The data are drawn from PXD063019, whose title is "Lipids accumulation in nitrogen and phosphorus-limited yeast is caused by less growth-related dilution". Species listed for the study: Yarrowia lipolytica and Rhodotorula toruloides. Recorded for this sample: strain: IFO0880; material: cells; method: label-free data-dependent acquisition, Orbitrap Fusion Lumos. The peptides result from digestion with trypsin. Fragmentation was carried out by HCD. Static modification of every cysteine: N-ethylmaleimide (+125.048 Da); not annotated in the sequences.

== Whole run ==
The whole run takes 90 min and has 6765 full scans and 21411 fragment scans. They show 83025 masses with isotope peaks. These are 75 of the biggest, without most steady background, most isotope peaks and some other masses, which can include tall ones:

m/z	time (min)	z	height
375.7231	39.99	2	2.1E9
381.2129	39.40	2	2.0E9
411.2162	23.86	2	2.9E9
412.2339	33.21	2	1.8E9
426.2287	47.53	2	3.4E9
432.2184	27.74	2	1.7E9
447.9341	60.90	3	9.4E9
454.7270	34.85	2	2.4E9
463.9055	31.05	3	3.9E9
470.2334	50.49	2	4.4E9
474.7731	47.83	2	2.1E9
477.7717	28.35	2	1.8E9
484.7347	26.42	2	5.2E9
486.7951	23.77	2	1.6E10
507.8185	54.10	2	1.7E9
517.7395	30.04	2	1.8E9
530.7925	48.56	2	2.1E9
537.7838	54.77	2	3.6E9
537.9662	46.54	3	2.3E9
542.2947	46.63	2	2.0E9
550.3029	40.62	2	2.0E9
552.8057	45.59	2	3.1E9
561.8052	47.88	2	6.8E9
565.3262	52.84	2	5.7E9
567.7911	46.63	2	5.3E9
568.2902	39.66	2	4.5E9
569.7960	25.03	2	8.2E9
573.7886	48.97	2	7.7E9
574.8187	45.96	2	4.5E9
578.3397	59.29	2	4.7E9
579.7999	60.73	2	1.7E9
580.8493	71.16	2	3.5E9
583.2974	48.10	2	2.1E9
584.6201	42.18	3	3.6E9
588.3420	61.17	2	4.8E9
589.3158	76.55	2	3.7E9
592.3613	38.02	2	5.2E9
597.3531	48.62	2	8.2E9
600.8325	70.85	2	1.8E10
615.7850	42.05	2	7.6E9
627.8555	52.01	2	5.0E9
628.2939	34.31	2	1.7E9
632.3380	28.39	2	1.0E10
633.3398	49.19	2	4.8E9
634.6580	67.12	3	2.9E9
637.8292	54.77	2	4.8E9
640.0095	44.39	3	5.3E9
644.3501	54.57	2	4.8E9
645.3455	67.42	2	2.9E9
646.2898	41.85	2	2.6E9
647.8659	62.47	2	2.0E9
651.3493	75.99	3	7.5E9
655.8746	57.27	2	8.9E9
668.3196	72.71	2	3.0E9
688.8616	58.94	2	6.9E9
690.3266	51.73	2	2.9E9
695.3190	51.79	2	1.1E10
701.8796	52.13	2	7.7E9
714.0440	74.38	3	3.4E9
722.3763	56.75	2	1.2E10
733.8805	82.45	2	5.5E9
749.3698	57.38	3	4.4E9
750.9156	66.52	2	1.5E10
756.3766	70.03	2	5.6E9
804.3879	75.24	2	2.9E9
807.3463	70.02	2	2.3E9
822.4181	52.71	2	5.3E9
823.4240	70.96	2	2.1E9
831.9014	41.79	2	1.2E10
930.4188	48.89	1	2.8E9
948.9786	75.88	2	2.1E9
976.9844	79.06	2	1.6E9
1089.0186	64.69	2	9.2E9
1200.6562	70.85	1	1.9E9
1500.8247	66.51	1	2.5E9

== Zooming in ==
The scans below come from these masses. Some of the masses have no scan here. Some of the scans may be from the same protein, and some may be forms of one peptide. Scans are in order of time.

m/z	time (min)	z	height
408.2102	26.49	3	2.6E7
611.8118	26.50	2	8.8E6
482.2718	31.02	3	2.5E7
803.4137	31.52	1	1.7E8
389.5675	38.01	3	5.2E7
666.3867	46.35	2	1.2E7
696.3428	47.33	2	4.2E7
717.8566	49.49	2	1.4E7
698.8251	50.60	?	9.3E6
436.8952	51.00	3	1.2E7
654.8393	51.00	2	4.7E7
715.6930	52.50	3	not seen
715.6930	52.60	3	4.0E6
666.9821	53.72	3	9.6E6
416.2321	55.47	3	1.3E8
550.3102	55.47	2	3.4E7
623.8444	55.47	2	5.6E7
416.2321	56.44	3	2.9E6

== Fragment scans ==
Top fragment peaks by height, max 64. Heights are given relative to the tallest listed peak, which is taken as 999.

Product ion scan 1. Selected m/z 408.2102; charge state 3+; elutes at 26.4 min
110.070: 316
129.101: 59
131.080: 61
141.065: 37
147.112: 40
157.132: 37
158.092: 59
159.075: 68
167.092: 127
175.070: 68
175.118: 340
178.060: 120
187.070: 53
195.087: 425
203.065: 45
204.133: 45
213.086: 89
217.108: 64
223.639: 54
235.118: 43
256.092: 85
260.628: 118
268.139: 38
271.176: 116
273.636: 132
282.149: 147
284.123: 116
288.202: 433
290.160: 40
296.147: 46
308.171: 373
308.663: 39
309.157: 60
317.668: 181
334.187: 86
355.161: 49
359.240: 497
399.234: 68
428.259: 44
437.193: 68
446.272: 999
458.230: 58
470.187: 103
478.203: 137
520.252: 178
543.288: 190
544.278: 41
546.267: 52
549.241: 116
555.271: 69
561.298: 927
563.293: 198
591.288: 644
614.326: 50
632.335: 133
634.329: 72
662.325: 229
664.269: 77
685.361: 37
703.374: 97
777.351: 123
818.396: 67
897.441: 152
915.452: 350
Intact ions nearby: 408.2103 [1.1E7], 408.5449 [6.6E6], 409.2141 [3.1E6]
Potential peptides:
  IGHPDAADSALR [99%]
Protein: BY PROTMAP: gi|472581890|gb|EMS19598.1| putative glycosyltransferase family 49 protein [Rhodosporidium toruloides NP11] gi|647394936|emb|CDR36171.1| RHTO0S01e15786g1_1 [Rhodosporidium toruloides] (FGENESH: predicted gene_1.724, A0A0K3C7Q7)
Peaks accounted for:
175.12,y1
288.20,y2
359.24,y3
446.27,y4
223.64,y4(2+)
561.30,y5
632.34,y6
703.37,y7
818.40,y8
915.45,y9
458.23,y9(2+)
555.27,y11(2+)
308.17,b3
520.25,b5
260.63,b5(2+)
591.29,b6
296.15,b6(2+)
662.33,b7
777.35,b8
158.09,y1-17
271.18,y2-17
428.26,y4-18
543.29,y5-18
544.28,y5-17
614.33,y6-18
685.36,y7-18
897.44,y9-18
546.27,y11-18(2+)
290.16,b3-18
563.29,a6
634.33,a7
131.08,internal SA-28
141.07,internal SA-18
159.08,internal SA
167.09,internal GH-28
175.07,internal DS-28
187.07,internal DA
195.09,internal GH
203.07,internal DS
213.09,internal PD
235.12,internal HP
284.12,internal PDA
355.16,internal PDAA
470.19,internal PDAAD
110.07,immonium H

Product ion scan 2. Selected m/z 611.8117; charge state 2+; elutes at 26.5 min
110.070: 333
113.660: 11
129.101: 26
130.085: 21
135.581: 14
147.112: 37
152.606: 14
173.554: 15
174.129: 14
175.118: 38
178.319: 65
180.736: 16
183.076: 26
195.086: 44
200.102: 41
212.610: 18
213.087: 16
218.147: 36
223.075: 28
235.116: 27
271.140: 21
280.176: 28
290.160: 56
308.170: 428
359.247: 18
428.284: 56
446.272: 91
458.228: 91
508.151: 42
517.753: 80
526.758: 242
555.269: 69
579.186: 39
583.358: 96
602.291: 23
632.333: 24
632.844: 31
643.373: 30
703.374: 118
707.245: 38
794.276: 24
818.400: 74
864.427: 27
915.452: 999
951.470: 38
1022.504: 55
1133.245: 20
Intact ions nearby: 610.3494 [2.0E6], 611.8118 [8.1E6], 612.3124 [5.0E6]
The same neutral mass as scan 1, in a different charge state and at about the same time. The peaks in common include scan 1's y1, y4, y6, y7, y8, y9, y9(2+) and y11(2+).
Potential peptides:
  IGHPDAADSALR [99%]
Protein: BY PROTMAP: gi|472581890|gb|EMS19598.1| putative glycosyltransferase family 49 protein [Rhodosporidium toruloides NP11] gi|647394936|emb|CDR36171.1| RHTO0S01e15786g1_1 [Rhodosporidium toruloides] (FGENESH: predicted gene_1.724, A0A0K3C7Q7)
Peaks accounted for:
175.12,y1
446.27,y4
632.33,y6
703.37,y7
818.40,y8
915.45,y9
458.23,y9(2+)
526.76,y10(2+)
555.27,y11(2+)
308.17,b3
517.75,y10-18(2+)
290.16,b3-18
280.18,a3
195.09,internal GH
213.09,internal PD
235.12,internal HP
110.07,immonium H

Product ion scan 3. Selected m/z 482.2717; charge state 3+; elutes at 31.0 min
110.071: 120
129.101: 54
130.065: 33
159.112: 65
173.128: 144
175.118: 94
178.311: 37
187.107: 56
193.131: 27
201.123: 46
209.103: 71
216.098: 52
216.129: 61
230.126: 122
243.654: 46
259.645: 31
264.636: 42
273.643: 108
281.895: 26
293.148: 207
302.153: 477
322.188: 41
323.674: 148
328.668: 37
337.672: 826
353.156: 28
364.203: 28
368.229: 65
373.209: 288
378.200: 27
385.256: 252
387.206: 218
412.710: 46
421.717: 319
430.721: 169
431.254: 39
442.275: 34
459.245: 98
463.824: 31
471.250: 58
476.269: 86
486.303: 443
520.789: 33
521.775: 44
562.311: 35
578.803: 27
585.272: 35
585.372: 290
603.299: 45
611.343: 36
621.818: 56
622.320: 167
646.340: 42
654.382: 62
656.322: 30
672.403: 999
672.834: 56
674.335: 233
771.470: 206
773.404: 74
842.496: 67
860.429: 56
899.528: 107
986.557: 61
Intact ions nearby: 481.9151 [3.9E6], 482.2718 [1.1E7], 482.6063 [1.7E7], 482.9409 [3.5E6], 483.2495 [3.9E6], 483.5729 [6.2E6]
Potential peptides:
  HAIHSGAVSVTPIR [99%]
Protein: BY PROTMAP: gi|647396625|emb|CDR39064.1| RHTO0S04e00474g1_1 [Rhodosporidium toruloides] (FGENESH: predicted gene_9.336, A0A0K3CHD3)
Peaks accounted for:
175.12,y1
385.26,y3
193.13,y3(2+)
486.30,y4
243.65,y4(2+)
585.37,y5
672.40,y6
771.47,y7
899.53,y9
986.56,y10
562.31,y11(2+)
209.10,b2
322.19,b3
459.25,b4
230.13,b4(2+)
273.64,b5(2+)
603.30,b6
302.15,b6(2+)
674.34,b7
337.67,b7(2+)
773.40,b8
387.21,b8(2+)
860.43,b9
430.72,b9(2+)
368.23,y3-17
264.64,b5-18(2+)
293.15,b6-18(2+)
656.32,b7-18
328.67,b7-18(2+)
378.20,b8-18(2+)
421.72,b9-18(2+)
471.25,b10-18(2+)
521.78,b11-18(2+)
431.25,a4
646.34,a7
476.27,precursor-18(3+)
159.11,internal VS-28
173.13,internal VT-28
187.11,internal VS
201.12,internal VT
216.10,internal SGA
353.16,internal HSGA
110.07,immonium H

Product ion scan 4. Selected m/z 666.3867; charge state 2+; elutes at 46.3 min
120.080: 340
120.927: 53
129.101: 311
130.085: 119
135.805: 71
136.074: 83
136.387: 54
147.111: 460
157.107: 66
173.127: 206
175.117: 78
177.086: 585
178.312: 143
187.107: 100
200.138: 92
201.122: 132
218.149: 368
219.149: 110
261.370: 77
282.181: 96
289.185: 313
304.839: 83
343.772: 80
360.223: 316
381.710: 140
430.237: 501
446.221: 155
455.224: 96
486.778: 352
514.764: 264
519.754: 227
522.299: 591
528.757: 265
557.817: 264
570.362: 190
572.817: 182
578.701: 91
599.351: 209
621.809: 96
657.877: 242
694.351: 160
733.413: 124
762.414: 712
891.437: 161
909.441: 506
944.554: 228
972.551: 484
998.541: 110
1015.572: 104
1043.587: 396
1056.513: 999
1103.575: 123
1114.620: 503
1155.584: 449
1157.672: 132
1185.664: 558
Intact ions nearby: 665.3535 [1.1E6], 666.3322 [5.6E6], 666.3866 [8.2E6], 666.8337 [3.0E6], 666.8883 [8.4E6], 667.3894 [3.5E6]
Potential peptides:
  RITVEYPIAAAK [65%]
  RITVEYPLAAAK [30%]
Leucine and isoleucine cannot be told apart here.
Protein: BY PROTMAP: gi|342320983|gb|EGU12921.1| putative Nucleoside-diphosphate-sugar epimerase [Rhodotorula glutinis ATCC 204091] (FGENESH: predicted gene_5.413, A0A0K3CEL5)
Peaks accounted for (top candidate):
147.11,y1
218.15,y2
289.19,y3
360.22,y4
570.36,y6
733.41,y7
599.35,b5
762.41,b6
381.71,b6(2+)
430.24,b7(2+)
972.55,b8
486.78,b8(2+)
1043.59,b9
522.30,b9(2+)
1114.62,b10
557.82,b10(2+)
1185.66,b11
129.10,y1-18
130.09,y1-17
200.14,y2-18
201.12,y2-17
1157.67,y11-18
944.55,a8
657.88,precursor-17(2+)
282.18,internal PIA
136.07,immonium Y
Probably co-isolated: TVQEHVSQFVSA/2 at m/z 666.33, with y2 177.09, b6 694.35, b8 909.44, b9 1056.51, b10 1155.58

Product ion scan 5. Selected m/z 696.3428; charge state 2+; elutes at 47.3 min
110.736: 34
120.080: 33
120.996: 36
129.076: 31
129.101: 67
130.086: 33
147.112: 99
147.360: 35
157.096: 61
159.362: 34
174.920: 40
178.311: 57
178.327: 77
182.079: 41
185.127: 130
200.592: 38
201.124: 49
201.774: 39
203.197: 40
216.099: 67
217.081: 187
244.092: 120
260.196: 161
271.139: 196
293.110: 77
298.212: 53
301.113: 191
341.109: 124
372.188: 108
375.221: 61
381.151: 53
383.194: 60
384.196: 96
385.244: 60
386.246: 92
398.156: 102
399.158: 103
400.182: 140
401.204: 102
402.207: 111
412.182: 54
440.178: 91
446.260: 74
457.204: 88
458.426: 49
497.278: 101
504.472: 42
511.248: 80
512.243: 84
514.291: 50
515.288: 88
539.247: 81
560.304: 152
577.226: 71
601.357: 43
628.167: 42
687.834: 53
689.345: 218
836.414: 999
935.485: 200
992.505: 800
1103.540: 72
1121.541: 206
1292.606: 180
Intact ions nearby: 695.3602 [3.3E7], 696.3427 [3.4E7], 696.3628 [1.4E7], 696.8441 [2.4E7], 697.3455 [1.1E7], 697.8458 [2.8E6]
Potential peptides:
  VGNEGVFENADIK [99%]
Protein: BY PROTMAP: gi|342320983|gb|EGU12921.1| putative Nucleoside-diphosphate-sugar epimerase [Rhodotorula glutinis ATCC 204091] (FGENESH: predicted gene_5.413, A0A0K3CEL5)
Peaks accounted for:
147.11,y1
260.20,y2
375.22,y3
446.26,y4
560.30,y5
689.35,y6
836.41,y7
935.49,y8
992.51,y9
1121.54,y10
1292.61,y12
157.10,b2
271.14,b3
400.18,b4
457.20,b5
130.09,y1-17
1103.54,y10-18
440.18,b5-17
539.25,b6-17
129.10,a2
372.19,a4
687.83,precursor-17(2+)
216.10,internal NE-28
244.09,internal NE
301.11,internal GNE
120.08,immonium F

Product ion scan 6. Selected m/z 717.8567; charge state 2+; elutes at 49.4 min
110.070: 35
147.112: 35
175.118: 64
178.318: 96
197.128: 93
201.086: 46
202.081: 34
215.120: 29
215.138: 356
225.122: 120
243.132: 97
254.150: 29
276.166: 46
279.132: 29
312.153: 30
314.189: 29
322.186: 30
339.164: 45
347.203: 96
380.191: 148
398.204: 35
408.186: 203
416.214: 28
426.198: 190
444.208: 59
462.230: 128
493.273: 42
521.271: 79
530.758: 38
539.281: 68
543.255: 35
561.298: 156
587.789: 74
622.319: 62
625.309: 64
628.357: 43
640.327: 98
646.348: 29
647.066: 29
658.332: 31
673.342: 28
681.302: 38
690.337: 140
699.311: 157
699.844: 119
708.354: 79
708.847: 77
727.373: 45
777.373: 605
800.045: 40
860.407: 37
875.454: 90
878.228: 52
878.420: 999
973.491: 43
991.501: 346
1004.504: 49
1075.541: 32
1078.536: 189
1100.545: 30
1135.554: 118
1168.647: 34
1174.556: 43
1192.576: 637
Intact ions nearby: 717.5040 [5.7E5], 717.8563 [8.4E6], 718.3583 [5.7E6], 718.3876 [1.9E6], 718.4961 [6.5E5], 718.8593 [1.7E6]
Potential peptides:
  ELGGSLTSEVDATR [99%]
Protein: MMS19 nucleotide excision repair protein (AAT19DRAFT_9182, A0A2T0AJE4)
Peaks accounted for:
175.12,y1
276.17,y2
347.20,y3
462.23,y4
561.30,y5
690.34,y6
777.37,y7
878.42,y8
991.50,y9
1078.54,y10
1135.55,y11
1192.58,y12
243.13,b2
444.21,b5
658.33,b7
973.49,b10
860.41,y8-18
1174.56,y12-18
587.79,y12-18(2+)
225.12,b2-18
339.16,b4-18
426.20,b5-18
539.28,b6-18
640.33,b7-18
215.14,a2
416.21,a5
708.85,precursor-18(2+)
202.08,internal GGS

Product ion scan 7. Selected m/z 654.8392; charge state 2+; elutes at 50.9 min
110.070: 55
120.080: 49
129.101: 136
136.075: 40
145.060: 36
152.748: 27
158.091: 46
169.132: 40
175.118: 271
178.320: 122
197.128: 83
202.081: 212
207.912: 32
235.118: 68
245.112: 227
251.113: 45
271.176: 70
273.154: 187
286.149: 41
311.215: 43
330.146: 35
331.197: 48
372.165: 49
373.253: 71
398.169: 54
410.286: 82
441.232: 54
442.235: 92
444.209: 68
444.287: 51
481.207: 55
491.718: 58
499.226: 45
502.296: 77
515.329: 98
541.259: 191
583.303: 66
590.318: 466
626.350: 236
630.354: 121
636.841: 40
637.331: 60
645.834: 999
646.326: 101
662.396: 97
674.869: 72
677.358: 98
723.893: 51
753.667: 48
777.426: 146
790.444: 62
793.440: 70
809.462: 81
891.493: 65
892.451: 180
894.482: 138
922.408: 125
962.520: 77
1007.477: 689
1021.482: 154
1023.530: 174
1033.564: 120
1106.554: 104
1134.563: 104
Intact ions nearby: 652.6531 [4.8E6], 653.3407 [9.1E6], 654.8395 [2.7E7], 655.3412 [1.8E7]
Potential peptides:
  ERETMFAGVIR [99%]
Protein: BY PROTMAP: gi|472584910|gb|EMS22485.1| cytochrome c oxidase assembly protein [Rhodosporidium toruloides NP11] gi|647400955|emb|CDR46834.1| RHTO0S13e02366g1_1 [Rhodosporidium toruloides] (FGENESH: predicted gene_16.155, A0A0K3CQL9)
Peaks accounted for:
175.12,y1
444.29,y4
515.33,y5
662.40,y6
793.44,y7
894.48,y8
1023.53,y9
590.32,y10(2+)
286.15,b2
922.41,b8
1021.48,b9
1134.56,b10
158.09,y1-17
271.18,y2-17
398.17,b3-17
645.83,precursor-18(2+)
646.33,precursor-17(2+)
120.08,immonium F
Probably co-isolated: QFAATIASSVSAR/2 at m/z 654.85, with y7 677.36, y8 790.44, y9 891.49, y10 962.52, y11 1033.56

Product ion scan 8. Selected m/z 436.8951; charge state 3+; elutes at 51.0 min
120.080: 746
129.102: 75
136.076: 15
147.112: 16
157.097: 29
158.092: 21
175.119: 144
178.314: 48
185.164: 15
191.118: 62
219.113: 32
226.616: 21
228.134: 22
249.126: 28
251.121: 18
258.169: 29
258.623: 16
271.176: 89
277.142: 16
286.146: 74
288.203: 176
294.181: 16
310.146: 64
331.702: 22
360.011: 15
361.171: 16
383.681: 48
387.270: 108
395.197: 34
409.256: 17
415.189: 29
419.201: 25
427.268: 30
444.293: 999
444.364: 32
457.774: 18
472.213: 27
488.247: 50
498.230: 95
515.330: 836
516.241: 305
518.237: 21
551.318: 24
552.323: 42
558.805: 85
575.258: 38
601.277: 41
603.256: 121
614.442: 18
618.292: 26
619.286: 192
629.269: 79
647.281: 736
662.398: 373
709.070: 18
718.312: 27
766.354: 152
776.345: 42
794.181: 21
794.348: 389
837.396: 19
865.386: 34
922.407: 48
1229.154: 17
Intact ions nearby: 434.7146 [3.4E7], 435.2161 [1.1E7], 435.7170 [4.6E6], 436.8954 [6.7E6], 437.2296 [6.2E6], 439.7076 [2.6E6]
The same neutral mass as scan 7, at another charge and at about the same time. Shared peaks include scan 7's b8, y1, y4, y5 and y6.
Potential peptides:
  ERETMFAGVIR [99%]
Protein: BY PROTMAP: gi|472584910|gb|EMS22485.1| cytochrome c oxidase assembly protein [Rhodosporidium toruloides NP11] gi|647400955|emb|CDR46834.1| RHTO0S13e02366g1_1 [Rhodosporidium toruloides] (FGENESH: predicted gene_16.155, A0A0K3CQL9)
Peaks accounted for:
175.12,y1
288.20,y2
387.27,y3
444.29,y4
515.33,y5
258.17,y5(2+)
662.40,y6
331.70,y6(2+)
415.19,b3
516.24,b4
258.62,b4(2+)
647.28,b5
794.35,b6
865.39,b7
922.41,b8
158.09,y1-17
271.18,y2-17
427.27,y4-17
498.23,b4-18
629.27,b5-18
776.35,b6-18
488.25,a4
619.29,a5
766.35,a6
837.40,a7
129.10,internal GV-28
157.10,internal GV
191.12,internal FA-28
219.11,internal FA
228.13,internal AGV
518.24,internal RETM
120.08,immonium F

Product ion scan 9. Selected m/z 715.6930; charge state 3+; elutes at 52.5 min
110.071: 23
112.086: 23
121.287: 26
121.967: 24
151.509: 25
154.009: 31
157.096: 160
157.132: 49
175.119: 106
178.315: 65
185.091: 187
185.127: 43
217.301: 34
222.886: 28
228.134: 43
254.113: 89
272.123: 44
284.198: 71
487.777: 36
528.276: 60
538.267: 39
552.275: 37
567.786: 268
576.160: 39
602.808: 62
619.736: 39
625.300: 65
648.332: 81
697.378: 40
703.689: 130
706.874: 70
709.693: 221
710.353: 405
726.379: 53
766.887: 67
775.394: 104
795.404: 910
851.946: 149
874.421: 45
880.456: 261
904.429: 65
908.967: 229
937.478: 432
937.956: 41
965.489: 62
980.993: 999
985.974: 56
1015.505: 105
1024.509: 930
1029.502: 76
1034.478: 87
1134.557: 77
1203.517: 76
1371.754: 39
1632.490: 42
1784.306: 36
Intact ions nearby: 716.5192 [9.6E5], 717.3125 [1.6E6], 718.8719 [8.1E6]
Potential peptides:
  PSSGGGLGLGIDGSVGGGREPYR [99%]
Protein: BY PROTMAP: gi|472581890|gb|EMS19598.1| putative glycosyltransferase family 49 protein [Rhodosporidium toruloides NP11] gi|647394936|emb|CDR36171.1| RHTO0S01e15786g1_1 [Rhodosporidium toruloides] (FGENESH: predicted gene_1.724, A0A0K3C7Q7)
Peaks accounted for:
175.12,y1
1134.56,y11
567.79,y11(2+)
625.30,y12(2+)
710.35,y14(2+)
766.89,y15(2+)
795.40,y16(2+)
851.95,y17(2+)
880.46,y18(2+)
908.97,y19(2+)
937.48,y20(2+)
980.99,y21(2+)
1024.51,y22(2+)
185.09,b2
272.12,b3
726.38,b9
985.97,b22(2+)
874.42,y8-17
1015.51,y22-18(2+)
254.11,b3-18
157.10,a2
709.69,precursor-18(3+)
228.13,internal GGL
284.20,internal LGL
112.09,immonium R-17

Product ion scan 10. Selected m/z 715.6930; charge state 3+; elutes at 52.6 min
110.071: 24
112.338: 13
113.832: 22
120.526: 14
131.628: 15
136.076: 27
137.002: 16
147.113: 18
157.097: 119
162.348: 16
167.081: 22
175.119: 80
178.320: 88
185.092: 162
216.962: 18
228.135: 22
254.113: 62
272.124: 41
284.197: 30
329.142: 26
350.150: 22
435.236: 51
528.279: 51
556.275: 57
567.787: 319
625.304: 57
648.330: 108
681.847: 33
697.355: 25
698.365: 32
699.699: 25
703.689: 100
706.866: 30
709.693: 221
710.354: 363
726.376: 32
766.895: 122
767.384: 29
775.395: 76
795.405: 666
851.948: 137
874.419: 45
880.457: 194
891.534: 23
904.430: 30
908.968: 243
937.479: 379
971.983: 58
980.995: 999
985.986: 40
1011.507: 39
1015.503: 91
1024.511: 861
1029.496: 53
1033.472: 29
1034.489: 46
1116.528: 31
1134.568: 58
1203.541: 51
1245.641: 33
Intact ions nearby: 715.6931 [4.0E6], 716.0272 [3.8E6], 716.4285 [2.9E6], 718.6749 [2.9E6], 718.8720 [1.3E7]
The same precursor as scan 9 and at about the same time. Recurring here: scan 9's y15(2+), y16(2+), y17(2+), y18(2+), y19(2+), y20(2+), y21(2+) and y22(2+).
Potential peptides:
  PSSGGGLGLGIDGSVGGGREPYR [99%]
Protein: BY PROTMAP: gi|472581890|gb|EMS19598.1| putative glycosyltransferase family 49 protein [Rhodosporidium toruloides NP11] gi|647394936|emb|CDR36171.1| RHTO0S01e15786g1_1 [Rhodosporidium toruloides] (FGENESH: predicted gene_1.724, A0A0K3C7Q7)
Peaks accounted for:
175.12,y1
435.24,y3
1134.57,y11
567.79,y11(2+)
625.30,y12(2+)
681.85,y13(2+)
710.35,y14(2+)
766.90,y15(2+)
795.41,y16(2+)
851.95,y17(2+)
880.46,y18(2+)
908.97,y19(2+)
937.48,y20(2+)
981.00,y21(2+)
1024.51,y22(2+)
185.09,b2
272.12,b3
329.14,b4
556.28,b7
726.38,b9
1011.51,b12
985.99,b22(2+)
874.42,y8-17
971.98,y21-18(2+)
1015.50,y22-18(2+)
167.08,b2-18
254.11,b3-18
157.10,a2
528.28,a7
709.69,precursor-18(3+)
228.14,internal GGL
284.20,internal LGL
136.08,immonium Y

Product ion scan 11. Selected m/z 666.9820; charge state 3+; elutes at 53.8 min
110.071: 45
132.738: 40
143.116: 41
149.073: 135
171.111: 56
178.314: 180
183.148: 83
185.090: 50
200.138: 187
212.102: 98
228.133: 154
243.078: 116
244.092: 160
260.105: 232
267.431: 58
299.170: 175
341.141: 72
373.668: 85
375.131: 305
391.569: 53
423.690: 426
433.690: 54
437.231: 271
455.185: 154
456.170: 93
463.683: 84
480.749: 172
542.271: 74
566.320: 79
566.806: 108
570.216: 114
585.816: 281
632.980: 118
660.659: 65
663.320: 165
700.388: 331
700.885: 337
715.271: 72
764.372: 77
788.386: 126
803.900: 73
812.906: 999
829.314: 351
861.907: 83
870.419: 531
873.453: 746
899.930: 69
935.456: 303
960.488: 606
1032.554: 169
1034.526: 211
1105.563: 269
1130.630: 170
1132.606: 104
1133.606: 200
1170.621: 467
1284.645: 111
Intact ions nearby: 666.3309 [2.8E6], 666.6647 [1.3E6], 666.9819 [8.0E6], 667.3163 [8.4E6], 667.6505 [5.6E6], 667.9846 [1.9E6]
Potential peptides:
  MQDPNENPLSPLSHTYR [99%]
Protein: BY PROTMAP: gi|472581890|gb|EMS19598.1| putative glycosyltransferase family 49 protein [Rhodosporidium toruloides NP11] gi|647394936|emb|CDR36171.1| RHTO0S01e15786g1_1 [Rhodosporidium toruloides] (FGENESH: predicted gene_1.724, A0A0K3C7Q7)
Peaks accounted for:
663.32,y5
873.45,y7
437.23,y7(2+)
960.49,y8
480.75,y8(2+)
1170.62,y10
585.82,y10(2+)
764.37,y13(2+)
812.91,y14(2+)
542.27,y14(3+)
870.42,y15(2+)
260.11,b2
375.13,b3
715.27,b6
829.31,b7
803.90,y14-18(2+)
861.91,y15-17(2+)
243.08,b2-17
185.09,internal SP
212.10,internal PN
244.09,internal QD
455.19,internal QDPN
456.17,internal DPNE
110.07,immonium H

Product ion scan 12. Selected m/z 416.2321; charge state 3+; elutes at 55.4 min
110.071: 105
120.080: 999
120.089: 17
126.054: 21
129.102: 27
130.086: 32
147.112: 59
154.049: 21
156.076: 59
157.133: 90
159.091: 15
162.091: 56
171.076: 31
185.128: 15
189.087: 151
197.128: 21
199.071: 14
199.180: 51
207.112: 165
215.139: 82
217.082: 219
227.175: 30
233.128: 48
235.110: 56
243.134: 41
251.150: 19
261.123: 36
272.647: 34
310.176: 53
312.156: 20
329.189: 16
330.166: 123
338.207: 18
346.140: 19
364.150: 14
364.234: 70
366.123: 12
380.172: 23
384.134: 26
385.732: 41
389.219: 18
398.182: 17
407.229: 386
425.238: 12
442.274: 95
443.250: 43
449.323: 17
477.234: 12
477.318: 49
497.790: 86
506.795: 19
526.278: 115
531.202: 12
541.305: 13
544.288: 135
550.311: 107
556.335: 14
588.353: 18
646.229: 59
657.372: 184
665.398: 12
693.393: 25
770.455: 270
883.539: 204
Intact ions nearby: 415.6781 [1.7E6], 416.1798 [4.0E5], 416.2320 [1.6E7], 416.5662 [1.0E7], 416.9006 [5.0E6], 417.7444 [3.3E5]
Potential peptides:
  FSELLIHPYK [99%]
Protein: ATPase GET3 (FGENESH: predicted gene_6.118, A0A0K3CFQ0)
Peaks accounted for:
147.11,y1
310.18,y2
407.23,y3
544.29,y4
272.65,y4(2+)
657.37,y5
329.19,y5(2+)
770.46,y6
385.73,y6(2+)
883.54,y7
442.27,y7(2+)
506.80,y8(2+)
550.31,y9(2+)
235.11,b2
364.15,b3
477.23,b4
129.10,y1-18
130.09,y1-17
389.22,y3-18
526.28,y4-18
497.79,y8-18(2+)
541.31,y9-18(2+)
346.14,b3-18
207.11,a2
189.09,internal SE-28
199.07,internal SE-18
199.18,internal LL-28
215.14,internal EL-28
217.08,internal SE
227.18,internal LL
233.13,internal PY-28
243.13,internal EL
251.15,internal IH
261.12,internal PY
312.16,internal SEL-18
330.17,internal SEL
364.23,internal LIH
398.18,internal HPY
443.25,internal SELL
477.32,internal LLIH
110.07,immonium H
120.08,immonium F

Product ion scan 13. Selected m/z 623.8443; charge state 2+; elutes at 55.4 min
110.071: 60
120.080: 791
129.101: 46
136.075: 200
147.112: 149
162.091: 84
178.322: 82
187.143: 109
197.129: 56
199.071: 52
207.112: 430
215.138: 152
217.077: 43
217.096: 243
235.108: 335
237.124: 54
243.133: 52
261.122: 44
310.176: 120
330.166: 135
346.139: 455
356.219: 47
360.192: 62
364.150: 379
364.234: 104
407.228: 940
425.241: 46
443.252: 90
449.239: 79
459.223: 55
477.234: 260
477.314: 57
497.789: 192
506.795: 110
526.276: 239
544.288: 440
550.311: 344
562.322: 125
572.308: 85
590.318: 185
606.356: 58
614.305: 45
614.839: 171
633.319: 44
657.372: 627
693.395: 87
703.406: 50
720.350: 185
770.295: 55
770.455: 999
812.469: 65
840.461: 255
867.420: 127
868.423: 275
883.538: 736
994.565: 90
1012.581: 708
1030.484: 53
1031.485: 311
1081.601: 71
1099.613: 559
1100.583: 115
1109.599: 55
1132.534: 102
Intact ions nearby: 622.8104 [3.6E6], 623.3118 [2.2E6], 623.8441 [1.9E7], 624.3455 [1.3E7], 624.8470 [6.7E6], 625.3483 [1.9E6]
Same neutral mass as scan 12, at another charge and at about the same time. Shared peaks include that scan's y2, y3, y4, y5, y6, y7, y8(2+) and y9(2+).
Potential peptides:
  FSELLIHPYK [99%]
Protein: ATPase GET3 (FGENESH: predicted gene_6.118, A0A0K3CFQ0)
Peaks accounted for:
147.11,y1
310.18,y2
407.23,y3
544.29,y4
657.37,y5
770.46,y6
883.54,y7
1012.58,y8
506.80,y8(2+)
1099.61,y9
550.31,y9(2+)
235.11,b2
364.15,b3
477.23,b4
590.32,b5
703.41,b6
840.46,b7
1100.58,b9
129.10,y1-18
526.28,y4-18
994.57,y8-18
497.79,y8-18(2+)
1081.60,y9-18
217.10,b2-18
346.14,b3-18
459.22,b4-18
572.31,b5-18
207.11,a2
449.24,a4
562.32,a5
812.47,a7
614.84,precursor-18(2+)
243.13,internal EL
261.12,internal PY
330.17,internal SEL
356.22,internal ELL
364.23,internal LIH
443.25,internal SELL
477.31,internal LLIH
110.07,immonium H
120.08,immonium F
136.08,immonium Y
Probably co-isolated: LTYFSEELSR/2 at m/z 622.81, with b2 215.14, y5 633.32, y6 720.35, y7 867.42, y8 1030.48

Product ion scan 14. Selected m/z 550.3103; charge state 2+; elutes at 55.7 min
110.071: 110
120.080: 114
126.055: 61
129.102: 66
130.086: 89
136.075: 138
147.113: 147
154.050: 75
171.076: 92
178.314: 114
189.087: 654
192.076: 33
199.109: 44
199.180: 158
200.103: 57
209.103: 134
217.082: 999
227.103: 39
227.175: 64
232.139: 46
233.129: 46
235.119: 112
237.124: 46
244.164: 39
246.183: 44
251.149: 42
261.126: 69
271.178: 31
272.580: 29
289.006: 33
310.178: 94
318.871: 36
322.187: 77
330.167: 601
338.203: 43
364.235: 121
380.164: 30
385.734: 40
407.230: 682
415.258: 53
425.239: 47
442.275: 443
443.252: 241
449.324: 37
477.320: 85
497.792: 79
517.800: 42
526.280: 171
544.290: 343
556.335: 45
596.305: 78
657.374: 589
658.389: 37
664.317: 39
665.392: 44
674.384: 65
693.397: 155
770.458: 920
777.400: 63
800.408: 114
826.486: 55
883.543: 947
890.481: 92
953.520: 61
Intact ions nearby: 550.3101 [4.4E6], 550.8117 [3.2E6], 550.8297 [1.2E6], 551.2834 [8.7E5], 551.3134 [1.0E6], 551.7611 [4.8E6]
Relative to scan 13, the neutral mass is about 147.07 Da lighter. The two peak together, so the shorter may have broken off the longer in the ion source. Recurring here: that scan's y1, y2, y3, y4, y5, y6 and y7. Moved by the same mass: scan 13's b3 to 217.08 (b2 here), b4 to 330.17 (b3 here), b5 to 443.25 (b4 here), b6 to 556.34 (b5 here), b7 to 693.40 (b6 here).
Potential peptides:
  SELLIHPYK [99%]
Protein: ATPase GET3 (FGENESH: predicted gene_6.118, A0A0K3CFQ0)
Peaks accounted for:
147.11,y1
310.18,y2
407.23,y3
544.29,y4
657.37,y5
770.46,y6
385.73,y6(2+)
883.54,y7
442.28,y7(2+)
217.08,b2
330.17,b3
443.25,b4
556.34,b5
693.40,b6
953.52,b8
129.10,y1-18
130.09,y1-17
526.28,y4-18
497.79,y8-18(2+)
425.24,b4-18
189.09,a2
415.26,a4
199.18,internal LL-28
227.18,internal LL
233.13,internal PY-28
235.12,internal HP
251.15,internal IH
261.13,internal PY
364.24,internal LIH
477.32,internal LLIH
110.07,immonium H
136.08,immonium Y

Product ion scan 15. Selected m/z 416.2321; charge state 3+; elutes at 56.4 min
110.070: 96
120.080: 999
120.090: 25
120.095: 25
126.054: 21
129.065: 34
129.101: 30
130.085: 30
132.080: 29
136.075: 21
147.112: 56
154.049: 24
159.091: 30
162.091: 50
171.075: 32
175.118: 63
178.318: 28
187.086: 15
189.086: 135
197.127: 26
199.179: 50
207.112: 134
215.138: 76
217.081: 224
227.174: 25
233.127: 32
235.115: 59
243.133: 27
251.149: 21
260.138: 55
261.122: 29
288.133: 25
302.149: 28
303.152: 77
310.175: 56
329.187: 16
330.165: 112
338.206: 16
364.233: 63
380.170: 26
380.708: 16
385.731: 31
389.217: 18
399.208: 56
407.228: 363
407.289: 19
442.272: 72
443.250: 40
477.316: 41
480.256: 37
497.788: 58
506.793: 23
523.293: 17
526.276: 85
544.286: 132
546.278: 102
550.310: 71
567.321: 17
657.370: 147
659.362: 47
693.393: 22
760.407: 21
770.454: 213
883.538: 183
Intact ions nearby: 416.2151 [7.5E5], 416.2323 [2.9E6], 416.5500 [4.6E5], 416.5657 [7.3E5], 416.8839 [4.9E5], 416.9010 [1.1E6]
Same precursor as scan 12. The peaks in common include that scan's y5, y5(2+), y6, y6(2+), y7, y7(2+), y8(2+) and y9(2+).
Potential peptides:
  FSELLIHPYK [99%]
Protein: ATPase GET3 (FGENESH: predicted gene_6.118, A0A0K3CFQ0)
Peaks accounted for:
147.11,y1
310.18,y2
407.23,y3
544.29,y4
657.37,y5
329.19,y5(2+)
770.45,y6
385.73,y6(2+)
883.54,y7
442.27,y7(2+)
506.79,y8(2+)
550.31,y9(2+)
129.10,y1-18
130.09,y1-17
389.22,y3-18
526.28,y4-18
497.79,y8-18(2+)
207.11,a2
189.09,internal SE-28
199.18,internal LL-28
215.14,internal EL-28
217.08,internal SE
227.17,internal LL
233.13,internal PY-28
243.13,internal EL
251.15,internal IH
261.12,internal PY
330.17,internal SEL
364.23,internal LIH
443.25,internal SELL
477.32,internal LLIH
110.07,immonium H
120.08,immonium F
136.08,immonium Y

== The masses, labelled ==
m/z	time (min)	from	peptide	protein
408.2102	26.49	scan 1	IGHPDAADSALR	BY PROTMAP: gi|472581890|gb|EMS19598.1| putative glycosyltransferase family 49 protein [Rhodosporidium toruloides NP11] gi|647394936|emb|CDR36171.1| RHTO0S01e15786g1_1 [Rhodosporidium toruloides] (A0A0K3C7Q7)
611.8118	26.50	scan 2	IGHPDAADSALR	BY PROTMAP: gi|472581890|gb|EMS19598.1| putative glycosyltransferase family 49 protein [Rhodosporidium toruloides NP11] gi|647394936|emb|CDR36171.1| RHTO0S01e15786g1_1 [Rhodosporidium toruloides] (A0A0K3C7Q7)
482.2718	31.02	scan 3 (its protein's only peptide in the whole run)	HAIHSGAVSVTPIR	BY PROTMAP: gi|647396625|emb|CDR39064.1| RHTO0S04e00474g1_1 [Rhodosporidium toruloides] (A0A0K3CHD3) (rests on one peptide)
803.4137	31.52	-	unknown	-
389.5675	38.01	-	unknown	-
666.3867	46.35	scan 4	RITVEYPIAAAK (I or L uncertain)	BY PROTMAP: gi|342320983|gb|EGU12921.1| putative Nucleoside-diphosphate-sugar epimerase [Rhodotorula glutinis ATCC 204091] (A0A0K3CEL5)
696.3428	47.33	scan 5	VGNEGVFENADIK	BY PROTMAP: gi|342320983|gb|EGU12921.1| putative Nucleoside-diphosphate-sugar epimerase [Rhodotorula glutinis ATCC 204091] (A0A0K3CEL5)
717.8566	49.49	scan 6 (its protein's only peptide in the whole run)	ELGGSLTSEVDATR	MMS19 nucleotide excision repair protein (A0A2T0AJE4) (rests on one peptide)
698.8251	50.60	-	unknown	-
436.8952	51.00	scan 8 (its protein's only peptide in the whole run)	ERETMFAGVIR	BY PROTMAP: gi|472584910|gb|EMS22485.1| cytochrome c oxidase assembly protein [Rhodosporidium toruloides NP11] gi|647400955|emb|CDR46834.1| RHTO0S13e02366g1_1 [Rhodosporidium toruloides] (A0A0K3CQL9) (rests on one peptide)
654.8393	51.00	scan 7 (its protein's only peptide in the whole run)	ERETMFAGVIR	BY PROTMAP: gi|472584910|gb|EMS22485.1| cytochrome c oxidase assembly protein [Rhodosporidium toruloides NP11] gi|647400955|emb|CDR46834.1| RHTO0S13e02366g1_1 [Rhodosporidium toruloides] (A0A0K3CQL9) (rests on one peptide)
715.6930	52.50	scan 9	PSSGGGLGLGIDGSVGGGREPYR	BY PROTMAP: gi|472581890|gb|EMS19598.1| putative glycosyltransferase family 49 protein [Rhodosporidium toruloides NP11] gi|647394936|emb|CDR36171.1| RHTO0S01e15786g1_1 [Rhodosporidium toruloides] (A0A0K3C7Q7)
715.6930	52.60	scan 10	PSSGGGLGLGIDGSVGGGREPYR	BY PROTMAP: gi|472581890|gb|EMS19598.1| putative glycosyltransferase family 49 protein [Rhodosporidium toruloides NP11] gi|647394936|emb|CDR36171.1| RHTO0S01e15786g1_1 [Rhodosporidium toruloides] (A0A0K3C7Q7)
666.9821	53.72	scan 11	MQDPNENPLSPLSHTYR	BY PROTMAP: gi|472581890|gb|EMS19598.1| putative glycosyltransferase family 49 protein [Rhodosporidium toruloides NP11] gi|647394936|emb|CDR36171.1| RHTO0S01e15786g1_1 [Rhodosporidium toruloides] (A0A0K3C7Q7)
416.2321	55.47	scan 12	FSELLIHPYK	ATPase GET3 (A0A0K3CFQ0)
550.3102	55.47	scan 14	SELLIHPYK	ATPase GET3 (A0A0K3CFQ0)
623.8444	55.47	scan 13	FSELLIHPYK	ATPase GET3 (A0A0K3CFQ0)
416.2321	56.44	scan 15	FSELLIHPYK	ATPase GET3 (A0A0K3CFQ0)

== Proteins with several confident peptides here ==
- Scans 1, 2, 9, 10 and 11: 3 peptides of BY PROTMAP: gi|472581890|gb|EMS19598.1| putative glycosyltransferase family 49 protein [Rhodosporidium toruloides NP11] gi|647394936|emb|CDR36171.1| RHTO0S01e15786g1_1 [Rhodosporidium toruloides] (FGENESH: predicted gene_1.724, A0A0K3C7Q7). These scans cover residues 454-482 and 785-807 of its 934 residues.
- Scans 4 and 5: 2 peptides of BY PROTMAP: gi|342320983|gb|EGU12921.1| putative Nucleoside-diphosphate-sugar epimerase [Rhodotorula glutinis ATCC 204091] (FGENESH: predicted gene_5.413, A0A0K3CEL5). These scans cover residues 93-104 and 240-252 of its 261 residues.
- Scans 12, 13, 14 and 15: 2 peptides of ATPase GET3 (FGENESH: predicted gene_6.118, A0A0K3CFQ0). These scans cover residues 320-329 of its 337 residues.